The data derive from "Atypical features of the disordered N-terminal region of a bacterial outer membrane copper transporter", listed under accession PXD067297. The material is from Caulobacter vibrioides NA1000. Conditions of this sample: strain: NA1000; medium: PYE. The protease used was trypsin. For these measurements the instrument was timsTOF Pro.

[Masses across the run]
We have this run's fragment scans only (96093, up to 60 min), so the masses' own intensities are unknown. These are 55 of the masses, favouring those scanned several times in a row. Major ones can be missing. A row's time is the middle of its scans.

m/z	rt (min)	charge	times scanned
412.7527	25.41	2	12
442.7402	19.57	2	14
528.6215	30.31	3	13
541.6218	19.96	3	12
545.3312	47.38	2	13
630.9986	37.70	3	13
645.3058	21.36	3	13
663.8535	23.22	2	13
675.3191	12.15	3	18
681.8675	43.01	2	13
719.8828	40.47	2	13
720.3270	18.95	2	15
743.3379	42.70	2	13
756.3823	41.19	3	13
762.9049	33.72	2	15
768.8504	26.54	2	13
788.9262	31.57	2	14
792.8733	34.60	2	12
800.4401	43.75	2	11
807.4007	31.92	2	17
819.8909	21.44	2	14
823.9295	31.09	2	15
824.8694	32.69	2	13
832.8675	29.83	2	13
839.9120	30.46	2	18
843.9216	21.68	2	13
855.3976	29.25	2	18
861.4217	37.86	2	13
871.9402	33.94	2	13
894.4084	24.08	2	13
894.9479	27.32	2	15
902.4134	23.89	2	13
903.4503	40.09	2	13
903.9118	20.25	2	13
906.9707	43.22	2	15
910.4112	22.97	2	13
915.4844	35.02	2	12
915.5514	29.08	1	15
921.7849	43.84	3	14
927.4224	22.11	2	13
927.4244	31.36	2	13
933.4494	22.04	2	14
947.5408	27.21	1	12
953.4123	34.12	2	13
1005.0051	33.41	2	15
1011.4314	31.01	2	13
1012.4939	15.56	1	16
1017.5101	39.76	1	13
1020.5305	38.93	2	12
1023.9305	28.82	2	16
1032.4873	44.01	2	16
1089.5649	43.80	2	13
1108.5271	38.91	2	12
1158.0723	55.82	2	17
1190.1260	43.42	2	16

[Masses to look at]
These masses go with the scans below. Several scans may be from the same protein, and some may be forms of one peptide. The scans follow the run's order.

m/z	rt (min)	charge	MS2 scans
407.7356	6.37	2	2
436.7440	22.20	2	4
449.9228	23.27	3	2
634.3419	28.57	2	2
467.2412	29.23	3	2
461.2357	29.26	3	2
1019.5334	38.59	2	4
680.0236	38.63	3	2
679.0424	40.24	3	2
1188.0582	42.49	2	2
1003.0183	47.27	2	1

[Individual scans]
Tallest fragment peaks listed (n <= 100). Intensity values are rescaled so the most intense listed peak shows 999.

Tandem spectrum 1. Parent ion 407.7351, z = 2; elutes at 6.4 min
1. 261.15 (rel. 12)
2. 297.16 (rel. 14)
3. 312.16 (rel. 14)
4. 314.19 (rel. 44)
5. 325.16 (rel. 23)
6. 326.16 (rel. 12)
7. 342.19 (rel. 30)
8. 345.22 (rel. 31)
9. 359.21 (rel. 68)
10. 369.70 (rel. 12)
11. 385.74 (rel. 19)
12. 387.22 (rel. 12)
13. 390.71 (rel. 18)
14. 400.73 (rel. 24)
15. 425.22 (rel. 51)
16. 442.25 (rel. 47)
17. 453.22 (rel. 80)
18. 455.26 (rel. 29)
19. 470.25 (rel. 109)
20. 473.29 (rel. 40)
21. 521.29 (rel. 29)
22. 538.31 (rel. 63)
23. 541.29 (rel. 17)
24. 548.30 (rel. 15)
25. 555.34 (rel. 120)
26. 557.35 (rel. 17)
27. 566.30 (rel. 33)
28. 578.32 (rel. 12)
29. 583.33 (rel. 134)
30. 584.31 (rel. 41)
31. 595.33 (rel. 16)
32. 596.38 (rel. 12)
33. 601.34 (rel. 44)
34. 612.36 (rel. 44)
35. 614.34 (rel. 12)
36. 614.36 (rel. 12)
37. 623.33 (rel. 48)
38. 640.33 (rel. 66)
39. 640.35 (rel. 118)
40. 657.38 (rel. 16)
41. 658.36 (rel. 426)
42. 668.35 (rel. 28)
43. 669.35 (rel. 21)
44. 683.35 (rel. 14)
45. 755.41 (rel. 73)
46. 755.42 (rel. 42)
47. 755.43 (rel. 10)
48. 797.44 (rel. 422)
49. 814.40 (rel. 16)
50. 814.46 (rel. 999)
Candidates, best first:
#1 RGQQLGR (very high, 99%)
Assigned peaks: {"prec": 814.46, "y6": 658.36, "b5": 583.33, "a5": 555.34, "b6": 640.35, "b4": 470.25, "b4-NH3": 453.22, "b6-NH3": 623.33, "a4": 442.25, "a3": 314.19, "y5": 601.34, "a6": 612.36, "y4": 473.29, "b5-NH3": 566.30, "y3": 345.22, "b3": 342.19, "b3-NH3": 325.16, "b6-NH3^2": 312.16}

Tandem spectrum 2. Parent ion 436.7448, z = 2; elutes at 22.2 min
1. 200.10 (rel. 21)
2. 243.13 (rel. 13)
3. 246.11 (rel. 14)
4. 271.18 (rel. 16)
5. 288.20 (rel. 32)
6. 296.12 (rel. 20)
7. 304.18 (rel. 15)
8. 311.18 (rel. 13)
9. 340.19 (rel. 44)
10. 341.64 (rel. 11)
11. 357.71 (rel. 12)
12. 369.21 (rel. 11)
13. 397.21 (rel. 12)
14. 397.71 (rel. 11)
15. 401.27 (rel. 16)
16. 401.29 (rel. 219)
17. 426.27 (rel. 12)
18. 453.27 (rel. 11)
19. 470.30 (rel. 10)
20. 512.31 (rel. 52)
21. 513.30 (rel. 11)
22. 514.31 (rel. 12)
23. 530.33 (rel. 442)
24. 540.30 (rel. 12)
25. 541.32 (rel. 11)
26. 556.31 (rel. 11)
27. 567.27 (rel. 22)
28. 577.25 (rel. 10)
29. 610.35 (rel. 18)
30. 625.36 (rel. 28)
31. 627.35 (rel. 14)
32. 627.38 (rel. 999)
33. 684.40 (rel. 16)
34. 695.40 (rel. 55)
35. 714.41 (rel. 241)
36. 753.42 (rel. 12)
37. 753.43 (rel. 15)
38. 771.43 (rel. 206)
Candidates, best first:
#1 TGSPELLR (very high, 99%)
Assigned peaks: {"y5": 627.38, "y4": 530.33, "y6": 714.41, "y3": 401.29, "y7": 771.43, "internal PEL": 340.19, "y2": 288.20, "b6-H2O": 567.27, "y5-NH3": 610.35, "y2-NH3": 271.18, "b3": 246.11, "y7-H2O": 753.42, "y6^2": 357.71, "y4-NH3": 513.30, "internal PELL": 453.27}

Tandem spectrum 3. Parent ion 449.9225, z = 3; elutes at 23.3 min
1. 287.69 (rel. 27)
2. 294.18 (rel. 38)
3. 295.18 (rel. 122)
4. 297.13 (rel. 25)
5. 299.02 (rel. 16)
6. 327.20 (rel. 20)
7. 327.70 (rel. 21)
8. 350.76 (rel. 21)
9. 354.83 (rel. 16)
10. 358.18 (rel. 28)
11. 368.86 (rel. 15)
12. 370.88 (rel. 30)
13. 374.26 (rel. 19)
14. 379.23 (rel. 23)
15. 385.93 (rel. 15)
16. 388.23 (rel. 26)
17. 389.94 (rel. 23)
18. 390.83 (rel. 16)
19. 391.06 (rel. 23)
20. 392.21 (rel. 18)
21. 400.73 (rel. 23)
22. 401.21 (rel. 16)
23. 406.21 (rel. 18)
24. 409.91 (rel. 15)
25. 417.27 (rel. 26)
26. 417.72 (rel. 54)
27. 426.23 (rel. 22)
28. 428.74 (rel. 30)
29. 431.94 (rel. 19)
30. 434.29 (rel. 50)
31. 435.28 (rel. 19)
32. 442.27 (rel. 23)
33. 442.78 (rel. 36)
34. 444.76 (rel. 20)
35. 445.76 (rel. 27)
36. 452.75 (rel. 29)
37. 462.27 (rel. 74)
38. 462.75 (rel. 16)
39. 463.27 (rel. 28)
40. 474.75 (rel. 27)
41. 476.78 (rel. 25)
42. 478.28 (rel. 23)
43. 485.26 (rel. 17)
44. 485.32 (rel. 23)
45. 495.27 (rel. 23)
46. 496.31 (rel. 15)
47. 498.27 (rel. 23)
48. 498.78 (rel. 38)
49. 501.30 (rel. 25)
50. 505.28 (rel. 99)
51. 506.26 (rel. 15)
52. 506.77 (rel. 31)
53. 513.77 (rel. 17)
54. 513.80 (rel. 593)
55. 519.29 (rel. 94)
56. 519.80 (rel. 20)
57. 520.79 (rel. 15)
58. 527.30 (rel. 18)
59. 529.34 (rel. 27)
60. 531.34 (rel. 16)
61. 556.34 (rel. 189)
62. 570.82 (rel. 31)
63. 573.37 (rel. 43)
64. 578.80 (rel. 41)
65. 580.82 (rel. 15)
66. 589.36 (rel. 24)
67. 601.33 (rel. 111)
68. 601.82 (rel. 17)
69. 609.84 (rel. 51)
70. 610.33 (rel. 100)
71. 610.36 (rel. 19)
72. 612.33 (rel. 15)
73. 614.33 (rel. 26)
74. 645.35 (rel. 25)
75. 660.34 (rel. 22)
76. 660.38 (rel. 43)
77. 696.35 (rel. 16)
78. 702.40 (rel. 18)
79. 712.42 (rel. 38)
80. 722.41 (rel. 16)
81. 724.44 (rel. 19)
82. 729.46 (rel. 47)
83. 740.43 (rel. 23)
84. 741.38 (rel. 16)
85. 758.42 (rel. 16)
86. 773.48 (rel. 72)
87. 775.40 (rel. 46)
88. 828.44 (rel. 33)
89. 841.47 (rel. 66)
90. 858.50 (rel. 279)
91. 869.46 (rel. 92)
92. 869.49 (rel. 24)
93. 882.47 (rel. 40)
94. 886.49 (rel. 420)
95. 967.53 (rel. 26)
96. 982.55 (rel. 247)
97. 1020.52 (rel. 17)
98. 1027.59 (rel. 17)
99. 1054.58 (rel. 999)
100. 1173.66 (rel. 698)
Candidates, best first:
#1 RLFRPSEPAFK (very high, 98%)
Assigned peaks: {"b9": 1054.58, "y10-H2O": 1173.66, "b7": 886.49, "a7": 858.50, "b4-NH3": 556.34, "b10^2": 601.33, "b9-NH3^2": 519.29, "b7-NH3": 869.46, "y4": 462.27, "y7": 775.40, "b4": 573.37, "y2": 294.18, "b3": 417.27, "b6-NH3": 740.43, "b6^2": 379.23, "y6-H2O": 660.34, "b5-NH3^2": 327.20}

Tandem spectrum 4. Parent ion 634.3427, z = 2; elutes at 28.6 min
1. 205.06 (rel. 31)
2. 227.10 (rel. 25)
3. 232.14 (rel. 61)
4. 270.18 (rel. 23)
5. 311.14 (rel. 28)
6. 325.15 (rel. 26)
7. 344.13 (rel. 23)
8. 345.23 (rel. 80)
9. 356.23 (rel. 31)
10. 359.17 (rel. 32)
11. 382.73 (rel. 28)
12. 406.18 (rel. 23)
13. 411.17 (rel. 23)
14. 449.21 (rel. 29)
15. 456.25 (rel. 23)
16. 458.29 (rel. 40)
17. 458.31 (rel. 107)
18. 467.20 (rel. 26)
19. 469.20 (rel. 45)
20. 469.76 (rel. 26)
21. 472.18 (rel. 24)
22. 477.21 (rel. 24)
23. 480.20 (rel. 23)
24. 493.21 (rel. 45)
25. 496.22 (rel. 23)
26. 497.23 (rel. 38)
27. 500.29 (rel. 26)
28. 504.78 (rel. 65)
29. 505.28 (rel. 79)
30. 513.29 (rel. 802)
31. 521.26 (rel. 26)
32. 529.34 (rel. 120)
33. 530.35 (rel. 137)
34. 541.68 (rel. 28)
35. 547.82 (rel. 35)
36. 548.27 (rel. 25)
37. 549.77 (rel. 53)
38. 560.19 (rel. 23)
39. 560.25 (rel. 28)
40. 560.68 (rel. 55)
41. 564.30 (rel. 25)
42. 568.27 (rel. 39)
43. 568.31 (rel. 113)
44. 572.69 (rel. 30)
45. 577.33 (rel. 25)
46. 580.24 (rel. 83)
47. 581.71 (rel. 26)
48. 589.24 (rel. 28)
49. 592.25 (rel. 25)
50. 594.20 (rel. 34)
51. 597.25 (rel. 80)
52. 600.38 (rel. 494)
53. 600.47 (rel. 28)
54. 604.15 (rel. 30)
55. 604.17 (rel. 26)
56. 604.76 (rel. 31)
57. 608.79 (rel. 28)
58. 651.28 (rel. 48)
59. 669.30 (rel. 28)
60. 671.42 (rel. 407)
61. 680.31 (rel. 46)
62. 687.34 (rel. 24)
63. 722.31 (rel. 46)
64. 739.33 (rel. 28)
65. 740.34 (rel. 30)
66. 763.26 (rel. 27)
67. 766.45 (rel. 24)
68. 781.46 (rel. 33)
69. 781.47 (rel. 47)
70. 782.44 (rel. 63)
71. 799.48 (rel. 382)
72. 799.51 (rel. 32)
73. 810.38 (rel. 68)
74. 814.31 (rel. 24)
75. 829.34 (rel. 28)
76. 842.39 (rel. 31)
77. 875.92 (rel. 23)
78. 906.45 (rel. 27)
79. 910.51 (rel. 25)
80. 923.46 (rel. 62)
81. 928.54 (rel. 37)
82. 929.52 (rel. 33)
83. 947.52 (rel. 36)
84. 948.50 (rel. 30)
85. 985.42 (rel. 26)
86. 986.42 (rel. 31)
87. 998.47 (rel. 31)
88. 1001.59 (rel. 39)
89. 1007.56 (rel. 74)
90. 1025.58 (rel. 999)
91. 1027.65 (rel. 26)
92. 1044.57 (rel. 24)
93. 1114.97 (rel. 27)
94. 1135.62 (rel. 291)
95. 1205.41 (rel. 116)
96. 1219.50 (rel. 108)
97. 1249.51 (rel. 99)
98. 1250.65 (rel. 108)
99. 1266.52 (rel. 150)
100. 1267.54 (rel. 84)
Candidates, best first:
#1 GGQPEQAAAILGR (very high, 99%)
Assigned peaks: {"y10": 1025.58, "y10^2": 513.29, "y6": 600.38, "y7": 671.42, "y8": 799.48, "y11-H2O": 1135.62, "y5": 529.34, "y11-H2O^2": 568.31, "y4": 458.31, "b6-NH3": 580.24, "y3": 345.23, "b6": 597.25, "y10-NH3^2+i": 505.28, "y10-H2O": 1007.56, "b9": 810.38, "y10-NH3^2": 504.78, "y8-NH3": 782.44, "b10": 923.46, "y2": 232.14, "b7-NH3": 651.28, "b8-NH3": 722.31, "b5": 469.20, "internal PEQAA": 497.23, "b8": 739.33, "y11^2": 577.33, "y9-H2O": 910.51, "y9-NH3^2": 456.25}

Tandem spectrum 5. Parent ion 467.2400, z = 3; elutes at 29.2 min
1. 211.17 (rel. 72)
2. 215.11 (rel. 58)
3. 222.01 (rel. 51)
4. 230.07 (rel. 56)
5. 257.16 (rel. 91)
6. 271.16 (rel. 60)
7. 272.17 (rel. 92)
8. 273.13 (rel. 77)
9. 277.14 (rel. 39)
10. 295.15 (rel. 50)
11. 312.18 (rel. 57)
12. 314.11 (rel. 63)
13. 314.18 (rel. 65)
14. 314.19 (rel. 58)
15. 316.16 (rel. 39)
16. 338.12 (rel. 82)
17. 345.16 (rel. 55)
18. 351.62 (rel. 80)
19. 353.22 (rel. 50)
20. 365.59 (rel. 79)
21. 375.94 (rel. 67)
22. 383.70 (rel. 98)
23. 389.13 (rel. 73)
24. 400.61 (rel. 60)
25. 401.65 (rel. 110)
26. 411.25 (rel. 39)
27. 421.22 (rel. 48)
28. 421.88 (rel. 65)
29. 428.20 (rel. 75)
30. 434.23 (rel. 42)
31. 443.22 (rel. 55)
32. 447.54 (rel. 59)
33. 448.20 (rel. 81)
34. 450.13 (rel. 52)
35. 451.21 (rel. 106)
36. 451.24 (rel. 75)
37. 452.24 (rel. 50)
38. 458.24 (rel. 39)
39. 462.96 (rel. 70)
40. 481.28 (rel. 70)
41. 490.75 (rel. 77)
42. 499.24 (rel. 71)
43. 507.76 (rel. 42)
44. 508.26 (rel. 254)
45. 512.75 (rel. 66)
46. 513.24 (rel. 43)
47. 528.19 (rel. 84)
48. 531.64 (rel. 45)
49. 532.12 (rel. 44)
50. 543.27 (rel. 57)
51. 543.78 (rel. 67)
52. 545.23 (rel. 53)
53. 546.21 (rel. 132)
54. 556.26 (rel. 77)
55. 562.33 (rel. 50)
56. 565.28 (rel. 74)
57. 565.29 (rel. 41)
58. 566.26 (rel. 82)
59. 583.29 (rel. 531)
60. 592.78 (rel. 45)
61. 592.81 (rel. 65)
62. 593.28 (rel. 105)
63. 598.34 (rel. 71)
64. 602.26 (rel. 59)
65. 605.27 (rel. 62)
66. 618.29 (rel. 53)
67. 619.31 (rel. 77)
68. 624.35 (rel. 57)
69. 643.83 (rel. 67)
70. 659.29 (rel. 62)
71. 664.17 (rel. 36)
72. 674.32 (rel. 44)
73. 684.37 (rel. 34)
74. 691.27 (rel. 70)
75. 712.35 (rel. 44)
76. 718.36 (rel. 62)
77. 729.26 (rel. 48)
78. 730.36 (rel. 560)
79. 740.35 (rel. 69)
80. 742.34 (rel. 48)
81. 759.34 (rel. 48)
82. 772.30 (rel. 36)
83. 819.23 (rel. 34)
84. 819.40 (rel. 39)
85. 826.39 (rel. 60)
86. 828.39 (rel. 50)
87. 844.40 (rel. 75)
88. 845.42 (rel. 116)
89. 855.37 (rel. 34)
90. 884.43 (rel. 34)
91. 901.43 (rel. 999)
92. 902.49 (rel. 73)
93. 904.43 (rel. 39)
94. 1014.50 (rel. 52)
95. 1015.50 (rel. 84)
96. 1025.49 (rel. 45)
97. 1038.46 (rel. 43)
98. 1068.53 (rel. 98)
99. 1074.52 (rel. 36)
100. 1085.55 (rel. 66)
Candidates, best first:
#1 GASVALGNFDGVHR (very high, 99%)
Assigned peaks: {"y8": 901.43, "y6": 730.36, "y5": 583.29, "y8^2": 451.21, "y10-NH3": 1068.53, "y5-NH3": 566.26, "y4-NH3": 451.24, "y7": 844.40, "y5-H2O": 565.28, "y9-NH3^2": 499.24, "b6-H2O": 481.28, "y10": 1085.55, "y11^2": 592.81, "y7-H2O": 826.39, "y2": 312.18, "y10^2": 543.27, "y9": 1014.50, "y2-NH3": 295.15, "y6-H2O": 712.35, "y9^2": 507.76, "y3": 411.25}

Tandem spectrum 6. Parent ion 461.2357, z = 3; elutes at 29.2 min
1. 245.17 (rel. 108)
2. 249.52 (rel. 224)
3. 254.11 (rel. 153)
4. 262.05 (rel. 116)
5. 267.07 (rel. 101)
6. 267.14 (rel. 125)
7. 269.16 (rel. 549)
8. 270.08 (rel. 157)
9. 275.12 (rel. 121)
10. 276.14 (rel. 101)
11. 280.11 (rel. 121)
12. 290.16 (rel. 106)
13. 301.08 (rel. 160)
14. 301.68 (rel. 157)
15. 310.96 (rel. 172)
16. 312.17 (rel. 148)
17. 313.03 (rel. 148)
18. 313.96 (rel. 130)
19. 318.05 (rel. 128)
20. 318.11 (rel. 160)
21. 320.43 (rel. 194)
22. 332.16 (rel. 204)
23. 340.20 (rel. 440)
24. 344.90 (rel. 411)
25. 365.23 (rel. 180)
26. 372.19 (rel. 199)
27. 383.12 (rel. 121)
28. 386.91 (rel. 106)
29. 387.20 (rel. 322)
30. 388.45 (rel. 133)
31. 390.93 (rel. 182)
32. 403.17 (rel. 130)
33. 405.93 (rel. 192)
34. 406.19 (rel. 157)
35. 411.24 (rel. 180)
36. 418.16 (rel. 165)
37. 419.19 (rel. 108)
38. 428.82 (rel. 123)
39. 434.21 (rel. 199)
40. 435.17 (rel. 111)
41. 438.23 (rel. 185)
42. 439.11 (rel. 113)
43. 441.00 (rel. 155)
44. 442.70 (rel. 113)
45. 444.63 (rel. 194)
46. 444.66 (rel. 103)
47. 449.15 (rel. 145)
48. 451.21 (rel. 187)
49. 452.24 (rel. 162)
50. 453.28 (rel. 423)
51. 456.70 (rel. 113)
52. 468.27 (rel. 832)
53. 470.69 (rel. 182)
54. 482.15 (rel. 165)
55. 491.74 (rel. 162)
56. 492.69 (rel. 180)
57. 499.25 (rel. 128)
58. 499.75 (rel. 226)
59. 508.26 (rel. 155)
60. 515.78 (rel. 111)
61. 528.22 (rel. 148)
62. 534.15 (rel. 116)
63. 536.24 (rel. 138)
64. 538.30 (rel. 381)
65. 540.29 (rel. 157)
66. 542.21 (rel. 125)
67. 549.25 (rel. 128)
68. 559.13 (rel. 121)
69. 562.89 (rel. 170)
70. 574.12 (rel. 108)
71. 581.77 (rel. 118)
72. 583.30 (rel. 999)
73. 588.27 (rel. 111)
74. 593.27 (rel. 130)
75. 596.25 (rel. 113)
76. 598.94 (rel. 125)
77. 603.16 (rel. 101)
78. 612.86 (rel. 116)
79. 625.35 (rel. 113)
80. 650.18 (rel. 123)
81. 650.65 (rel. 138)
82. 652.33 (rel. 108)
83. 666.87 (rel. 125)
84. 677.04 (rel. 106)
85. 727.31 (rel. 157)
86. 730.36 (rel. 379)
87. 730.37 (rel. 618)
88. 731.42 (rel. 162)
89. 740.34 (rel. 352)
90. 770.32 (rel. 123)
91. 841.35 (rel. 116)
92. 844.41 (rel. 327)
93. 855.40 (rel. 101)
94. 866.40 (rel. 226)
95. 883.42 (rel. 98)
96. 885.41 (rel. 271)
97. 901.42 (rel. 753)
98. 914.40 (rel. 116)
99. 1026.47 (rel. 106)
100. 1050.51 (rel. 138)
Compared with scan 5, this peptide measures about 18.01 Da lighter. The peaks in common include that scan's y2, y3, y5, y6, y7, y8 and y8^2.
Candidates, best first:
#1 GAS(-h2o)VALGNFDGVHR (moderate, 80%)
Assigned peaks: {"y5": 583.30, "y4": 468.27, "y8": 901.42, "b7": 538.30, "y6": 730.36, "y7": 844.41, "y8^2": 451.21, "y3": 411.24, "y2": 312.17, "y9-NH3^2": 499.25, "y8-NH3^2": 442.70, "internal FDGV": 419.19, "b8": 652.33, "y8-H2O": 883.42}

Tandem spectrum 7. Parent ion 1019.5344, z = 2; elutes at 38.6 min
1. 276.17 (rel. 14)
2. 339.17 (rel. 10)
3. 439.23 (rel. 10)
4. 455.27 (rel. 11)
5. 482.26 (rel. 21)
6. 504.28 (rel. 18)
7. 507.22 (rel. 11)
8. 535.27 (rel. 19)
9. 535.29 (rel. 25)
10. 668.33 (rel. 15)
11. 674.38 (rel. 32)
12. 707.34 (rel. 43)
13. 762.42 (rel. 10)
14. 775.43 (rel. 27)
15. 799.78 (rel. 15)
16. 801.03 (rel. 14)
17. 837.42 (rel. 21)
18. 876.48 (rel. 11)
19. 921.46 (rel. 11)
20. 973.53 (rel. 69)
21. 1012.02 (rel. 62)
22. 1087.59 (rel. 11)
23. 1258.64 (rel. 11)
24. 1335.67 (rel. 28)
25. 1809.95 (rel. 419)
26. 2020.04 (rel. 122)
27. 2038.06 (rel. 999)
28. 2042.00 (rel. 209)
Candidates, best first:
#1 EVPGVANLGNNPTTGLVETR (very high, 99%)
Assigned peaks: {"prec": 2038.06, "y18": 1809.95, "y9": 973.53, "y6": 674.38, "y7": 775.43, "b6-H2O": 535.29, "b5": 482.26, "y4": 504.28, "y2": 276.17, "y12": 1258.64, "y8": 876.48, "y10": 1087.59, "b8-H2O": 762.42, "internal PGVAN": 439.23}

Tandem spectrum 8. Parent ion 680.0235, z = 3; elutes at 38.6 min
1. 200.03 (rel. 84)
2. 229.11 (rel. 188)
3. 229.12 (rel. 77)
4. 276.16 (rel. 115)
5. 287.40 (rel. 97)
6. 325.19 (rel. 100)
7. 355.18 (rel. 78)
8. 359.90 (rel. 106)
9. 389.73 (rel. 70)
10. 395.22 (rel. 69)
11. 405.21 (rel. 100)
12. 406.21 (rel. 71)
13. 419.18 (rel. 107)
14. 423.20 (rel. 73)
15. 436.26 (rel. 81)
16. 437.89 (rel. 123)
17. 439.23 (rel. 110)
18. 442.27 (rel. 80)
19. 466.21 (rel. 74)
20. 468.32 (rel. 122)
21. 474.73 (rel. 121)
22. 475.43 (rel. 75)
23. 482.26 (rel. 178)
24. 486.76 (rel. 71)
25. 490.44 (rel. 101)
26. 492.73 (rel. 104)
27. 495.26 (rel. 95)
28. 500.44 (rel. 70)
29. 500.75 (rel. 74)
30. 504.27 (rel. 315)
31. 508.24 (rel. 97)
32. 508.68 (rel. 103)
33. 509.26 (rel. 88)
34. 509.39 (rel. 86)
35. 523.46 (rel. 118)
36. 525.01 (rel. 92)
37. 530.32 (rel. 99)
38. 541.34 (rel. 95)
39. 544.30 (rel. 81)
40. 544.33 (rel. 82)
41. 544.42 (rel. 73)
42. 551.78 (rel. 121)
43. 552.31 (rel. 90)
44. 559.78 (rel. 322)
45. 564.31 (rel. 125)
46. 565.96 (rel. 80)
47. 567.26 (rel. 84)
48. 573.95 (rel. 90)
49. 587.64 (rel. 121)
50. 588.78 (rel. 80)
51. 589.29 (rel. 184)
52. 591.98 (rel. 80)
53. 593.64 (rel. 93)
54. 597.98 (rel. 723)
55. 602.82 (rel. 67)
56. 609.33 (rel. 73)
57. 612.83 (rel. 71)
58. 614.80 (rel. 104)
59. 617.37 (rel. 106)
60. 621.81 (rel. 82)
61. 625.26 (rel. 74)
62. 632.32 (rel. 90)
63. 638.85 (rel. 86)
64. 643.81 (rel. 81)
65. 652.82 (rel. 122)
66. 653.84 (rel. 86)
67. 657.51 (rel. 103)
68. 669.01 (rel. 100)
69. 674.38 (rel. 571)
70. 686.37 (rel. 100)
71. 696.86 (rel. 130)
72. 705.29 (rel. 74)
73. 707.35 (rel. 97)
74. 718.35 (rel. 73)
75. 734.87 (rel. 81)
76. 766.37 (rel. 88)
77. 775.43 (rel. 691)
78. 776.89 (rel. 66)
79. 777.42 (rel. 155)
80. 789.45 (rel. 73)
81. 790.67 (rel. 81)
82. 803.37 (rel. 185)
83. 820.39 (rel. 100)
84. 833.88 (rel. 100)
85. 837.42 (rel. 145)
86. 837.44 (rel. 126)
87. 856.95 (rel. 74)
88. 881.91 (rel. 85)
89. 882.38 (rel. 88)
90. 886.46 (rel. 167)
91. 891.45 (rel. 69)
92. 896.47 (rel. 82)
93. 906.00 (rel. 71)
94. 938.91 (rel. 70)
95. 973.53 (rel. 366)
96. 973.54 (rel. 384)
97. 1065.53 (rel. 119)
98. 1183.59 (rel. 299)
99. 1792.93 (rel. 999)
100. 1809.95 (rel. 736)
Same neutral mass as scan 7, in a different charge state and at about the same time. The peaks in common include scan 7's b5, y4, y6, y7, y9 and y18.
Candidates, best first:
#1 EVPGVANLGNNPTTGLVETR (very high, 99%)
Assigned peaks: {"y18-NH3": 1792.93, "y18": 1809.95, "y7": 775.43, "y6": 674.38, "y9": 973.53, "y4": 504.27, "y11-H2O": 1183.59, "b5": 482.26, "b9": 837.44, "b11": 1065.53, "internal PGVAN": 439.23, "y5": 617.37, "internal PGVA": 325.19, "y3": 405.21, "y13^2": 686.37, "internal PGVANL": 552.31, "y18-H2O^2": 896.47, "y10^2": 544.30, "y14-NH3^2": 734.87, "b2": 229.12, "y17^2": 856.95}

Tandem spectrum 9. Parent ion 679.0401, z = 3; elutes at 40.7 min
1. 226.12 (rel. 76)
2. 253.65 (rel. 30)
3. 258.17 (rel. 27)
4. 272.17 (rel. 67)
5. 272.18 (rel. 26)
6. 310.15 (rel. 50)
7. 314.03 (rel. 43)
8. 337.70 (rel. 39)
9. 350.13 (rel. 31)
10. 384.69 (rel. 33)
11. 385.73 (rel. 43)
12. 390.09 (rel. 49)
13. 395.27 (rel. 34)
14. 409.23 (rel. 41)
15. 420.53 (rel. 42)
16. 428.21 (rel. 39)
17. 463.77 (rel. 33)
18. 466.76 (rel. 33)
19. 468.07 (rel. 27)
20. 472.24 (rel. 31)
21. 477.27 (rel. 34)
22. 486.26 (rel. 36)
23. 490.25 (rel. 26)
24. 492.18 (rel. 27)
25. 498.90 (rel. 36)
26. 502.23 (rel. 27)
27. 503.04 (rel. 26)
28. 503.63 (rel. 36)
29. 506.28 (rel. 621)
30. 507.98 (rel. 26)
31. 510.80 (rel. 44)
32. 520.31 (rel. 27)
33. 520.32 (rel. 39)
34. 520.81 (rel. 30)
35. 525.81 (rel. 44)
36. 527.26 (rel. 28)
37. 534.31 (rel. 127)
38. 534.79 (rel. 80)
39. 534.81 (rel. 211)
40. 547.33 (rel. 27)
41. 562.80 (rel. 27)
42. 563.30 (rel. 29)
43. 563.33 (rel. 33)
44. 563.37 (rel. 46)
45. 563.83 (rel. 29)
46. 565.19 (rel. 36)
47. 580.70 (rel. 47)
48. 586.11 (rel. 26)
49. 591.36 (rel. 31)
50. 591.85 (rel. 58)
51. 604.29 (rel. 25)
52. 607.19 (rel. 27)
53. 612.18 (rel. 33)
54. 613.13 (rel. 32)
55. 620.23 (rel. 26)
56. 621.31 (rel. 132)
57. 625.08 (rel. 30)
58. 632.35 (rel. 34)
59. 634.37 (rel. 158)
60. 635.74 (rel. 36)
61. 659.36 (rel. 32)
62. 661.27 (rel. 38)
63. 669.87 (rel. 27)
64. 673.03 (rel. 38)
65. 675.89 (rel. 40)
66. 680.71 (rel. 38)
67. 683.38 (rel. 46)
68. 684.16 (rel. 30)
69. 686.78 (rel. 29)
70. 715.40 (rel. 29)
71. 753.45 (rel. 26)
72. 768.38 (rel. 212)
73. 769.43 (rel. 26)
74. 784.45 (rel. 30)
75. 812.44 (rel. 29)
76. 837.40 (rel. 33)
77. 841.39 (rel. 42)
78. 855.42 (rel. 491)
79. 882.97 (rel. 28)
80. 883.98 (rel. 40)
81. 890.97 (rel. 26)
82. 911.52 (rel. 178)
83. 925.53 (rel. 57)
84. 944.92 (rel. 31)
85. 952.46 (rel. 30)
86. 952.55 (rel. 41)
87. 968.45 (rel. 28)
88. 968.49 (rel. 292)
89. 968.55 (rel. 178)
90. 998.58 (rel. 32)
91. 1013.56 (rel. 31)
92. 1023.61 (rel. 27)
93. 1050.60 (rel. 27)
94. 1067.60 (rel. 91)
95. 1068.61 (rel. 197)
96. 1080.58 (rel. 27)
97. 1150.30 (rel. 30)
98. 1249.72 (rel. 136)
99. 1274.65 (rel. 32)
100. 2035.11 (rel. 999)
Candidates, best first:
#1 AALTDKTPLGVISFDPHPR (very high, 99%)
Assigned peaks: {"prec": 2035.11, "y4": 506.28, "y7": 855.42, "y8": 968.49, "y6": 768.38, "b10": 968.55, "b9": 911.52, "b13^2": 634.37, "b13-H2O": 1249.72, "y5": 621.31, "b11^2": 534.31, "b11": 1067.60, "b7-H2O": 683.38, "y3": 409.23, "y7^2": 428.21, "prec-H2O^3": 673.03, "y6^2": 384.69, "y7-H2O": 837.40, "y12-NH3^2": 659.36, "internal SFD": 350.13, "b5": 472.24, "y4^2": 253.65, "y10^2+i": 563.30, "y10^2": 562.80, "b11-NH3": 1050.60, "y5-NH3": 604.29}

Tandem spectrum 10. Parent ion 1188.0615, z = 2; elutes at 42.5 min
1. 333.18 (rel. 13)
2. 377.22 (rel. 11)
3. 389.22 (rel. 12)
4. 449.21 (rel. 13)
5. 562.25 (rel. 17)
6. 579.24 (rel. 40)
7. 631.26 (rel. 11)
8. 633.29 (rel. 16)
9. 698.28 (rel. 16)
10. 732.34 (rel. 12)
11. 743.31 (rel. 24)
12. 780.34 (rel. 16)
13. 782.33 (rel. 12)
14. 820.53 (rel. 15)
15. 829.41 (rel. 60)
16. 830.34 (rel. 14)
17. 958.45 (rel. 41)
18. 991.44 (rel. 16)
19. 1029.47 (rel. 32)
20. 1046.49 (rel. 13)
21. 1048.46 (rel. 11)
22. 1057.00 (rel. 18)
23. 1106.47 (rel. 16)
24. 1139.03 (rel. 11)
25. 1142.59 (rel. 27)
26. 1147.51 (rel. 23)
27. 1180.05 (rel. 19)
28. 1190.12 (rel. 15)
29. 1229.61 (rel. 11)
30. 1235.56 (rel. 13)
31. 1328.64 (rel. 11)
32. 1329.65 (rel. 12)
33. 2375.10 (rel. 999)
Candidates, best first:
#1 TYGQEYGFTVSIAEPVAGGDGEK (very high, 99%)
Assigned peaks: {"prec": 2375.10, "y9": 829.41, "y10": 958.45, "b5": 579.24, "y11": 1029.47, "y12": 1142.59, "y6": 562.25, "y7": 633.29, "y3": 333.18, "y8": 732.34, "y14+i": 1329.65, "y13": 1229.61, "y14": 1328.64}

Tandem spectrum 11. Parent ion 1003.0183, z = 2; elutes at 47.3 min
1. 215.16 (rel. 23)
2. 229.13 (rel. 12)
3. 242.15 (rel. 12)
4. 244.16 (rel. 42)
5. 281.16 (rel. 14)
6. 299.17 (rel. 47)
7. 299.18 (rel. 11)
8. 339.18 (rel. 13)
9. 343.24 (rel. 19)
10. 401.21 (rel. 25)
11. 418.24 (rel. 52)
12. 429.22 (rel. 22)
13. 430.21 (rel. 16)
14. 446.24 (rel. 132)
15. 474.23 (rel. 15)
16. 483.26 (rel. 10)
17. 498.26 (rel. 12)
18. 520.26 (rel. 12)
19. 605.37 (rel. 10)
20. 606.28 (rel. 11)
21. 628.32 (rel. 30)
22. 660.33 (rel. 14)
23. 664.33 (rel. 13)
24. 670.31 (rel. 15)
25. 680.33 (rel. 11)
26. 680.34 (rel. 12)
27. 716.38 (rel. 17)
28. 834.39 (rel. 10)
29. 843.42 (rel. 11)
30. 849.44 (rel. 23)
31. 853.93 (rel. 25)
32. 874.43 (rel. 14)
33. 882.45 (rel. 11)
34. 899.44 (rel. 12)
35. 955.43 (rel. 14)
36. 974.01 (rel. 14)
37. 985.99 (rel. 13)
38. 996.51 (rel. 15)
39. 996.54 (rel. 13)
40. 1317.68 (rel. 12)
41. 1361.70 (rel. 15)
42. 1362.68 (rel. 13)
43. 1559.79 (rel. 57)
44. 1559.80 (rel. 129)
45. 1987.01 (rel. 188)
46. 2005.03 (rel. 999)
Candidates, best first:
#1 QLGFPTANVEVEDYVVPK (high, 90%)
Assigned peaks: {"prec": 2005.03, "b4": 446.24, "y14": 1559.80, "a4": 418.24, "b3": 299.17, "y2": 244.16, "y15^2": 853.93, "y7": 849.44, "b4-NH3": 429.22, "y3": 343.24, "y12": 1361.70, "b3-H2O": 281.16, "b2": 242.15, "y16^2": 882.45, "y5": 605.37, "internal PTANV": 483.26}

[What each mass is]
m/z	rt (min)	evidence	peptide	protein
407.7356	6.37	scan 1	RGQQLGR	Riboflavin biosynthesis protein (A0A0H3C659)
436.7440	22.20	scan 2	TGSPELLR	Riboflavin biosynthesis protein (A0A0H3C659)
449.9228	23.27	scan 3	RLFRPSEPAFK	Riboflavin biosynthesis protein (A0A0H3C659)
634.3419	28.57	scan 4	GGQPEQAAAILGR	Riboflavin biosynthesis protein (A0A0H3C659)
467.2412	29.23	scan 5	GASVALGNFDGVHR	Riboflavin biosynthesis protein (A0A0H3C659)
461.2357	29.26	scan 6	GAS(-h2o)VALGNFDGVHR (uncertain)	Riboflavin biosynthesis protein (A0A0H3C659), if the peptide is right
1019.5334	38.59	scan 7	EVPGVANLGNNPTTGLVETR	Riboflavin biosynthesis protein (A0A0H3C659)
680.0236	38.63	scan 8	EVPGVANLGNNPTTGLVETR	Riboflavin biosynthesis protein (A0A0H3C659)
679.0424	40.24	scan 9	AALTDKTPLGVISFDPHPR	Riboflavin biosynthesis protein (A0A0H3C659)
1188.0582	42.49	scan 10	TYGQEYGFTVSIAEPVAGGDGEK	Riboflavin biosynthesis protein (A0A0H3C659)
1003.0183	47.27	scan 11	QLGFPTANVEVEDYVVPK	Riboflavin biosynthesis protein (A0A0H3C659)

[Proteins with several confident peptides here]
- Scans 1, 2, 3, 4, 5, 7, 8, 9, 10 and 11: 9 peptides of Riboflavin biosynthesis protein (CCNA_00740, A0A0H3C659). These scans cover residues 18-31, 43-72, 135-165, 177-189, 199-223 and 238-257 of its 313 residues. Scan 6 may belong here too.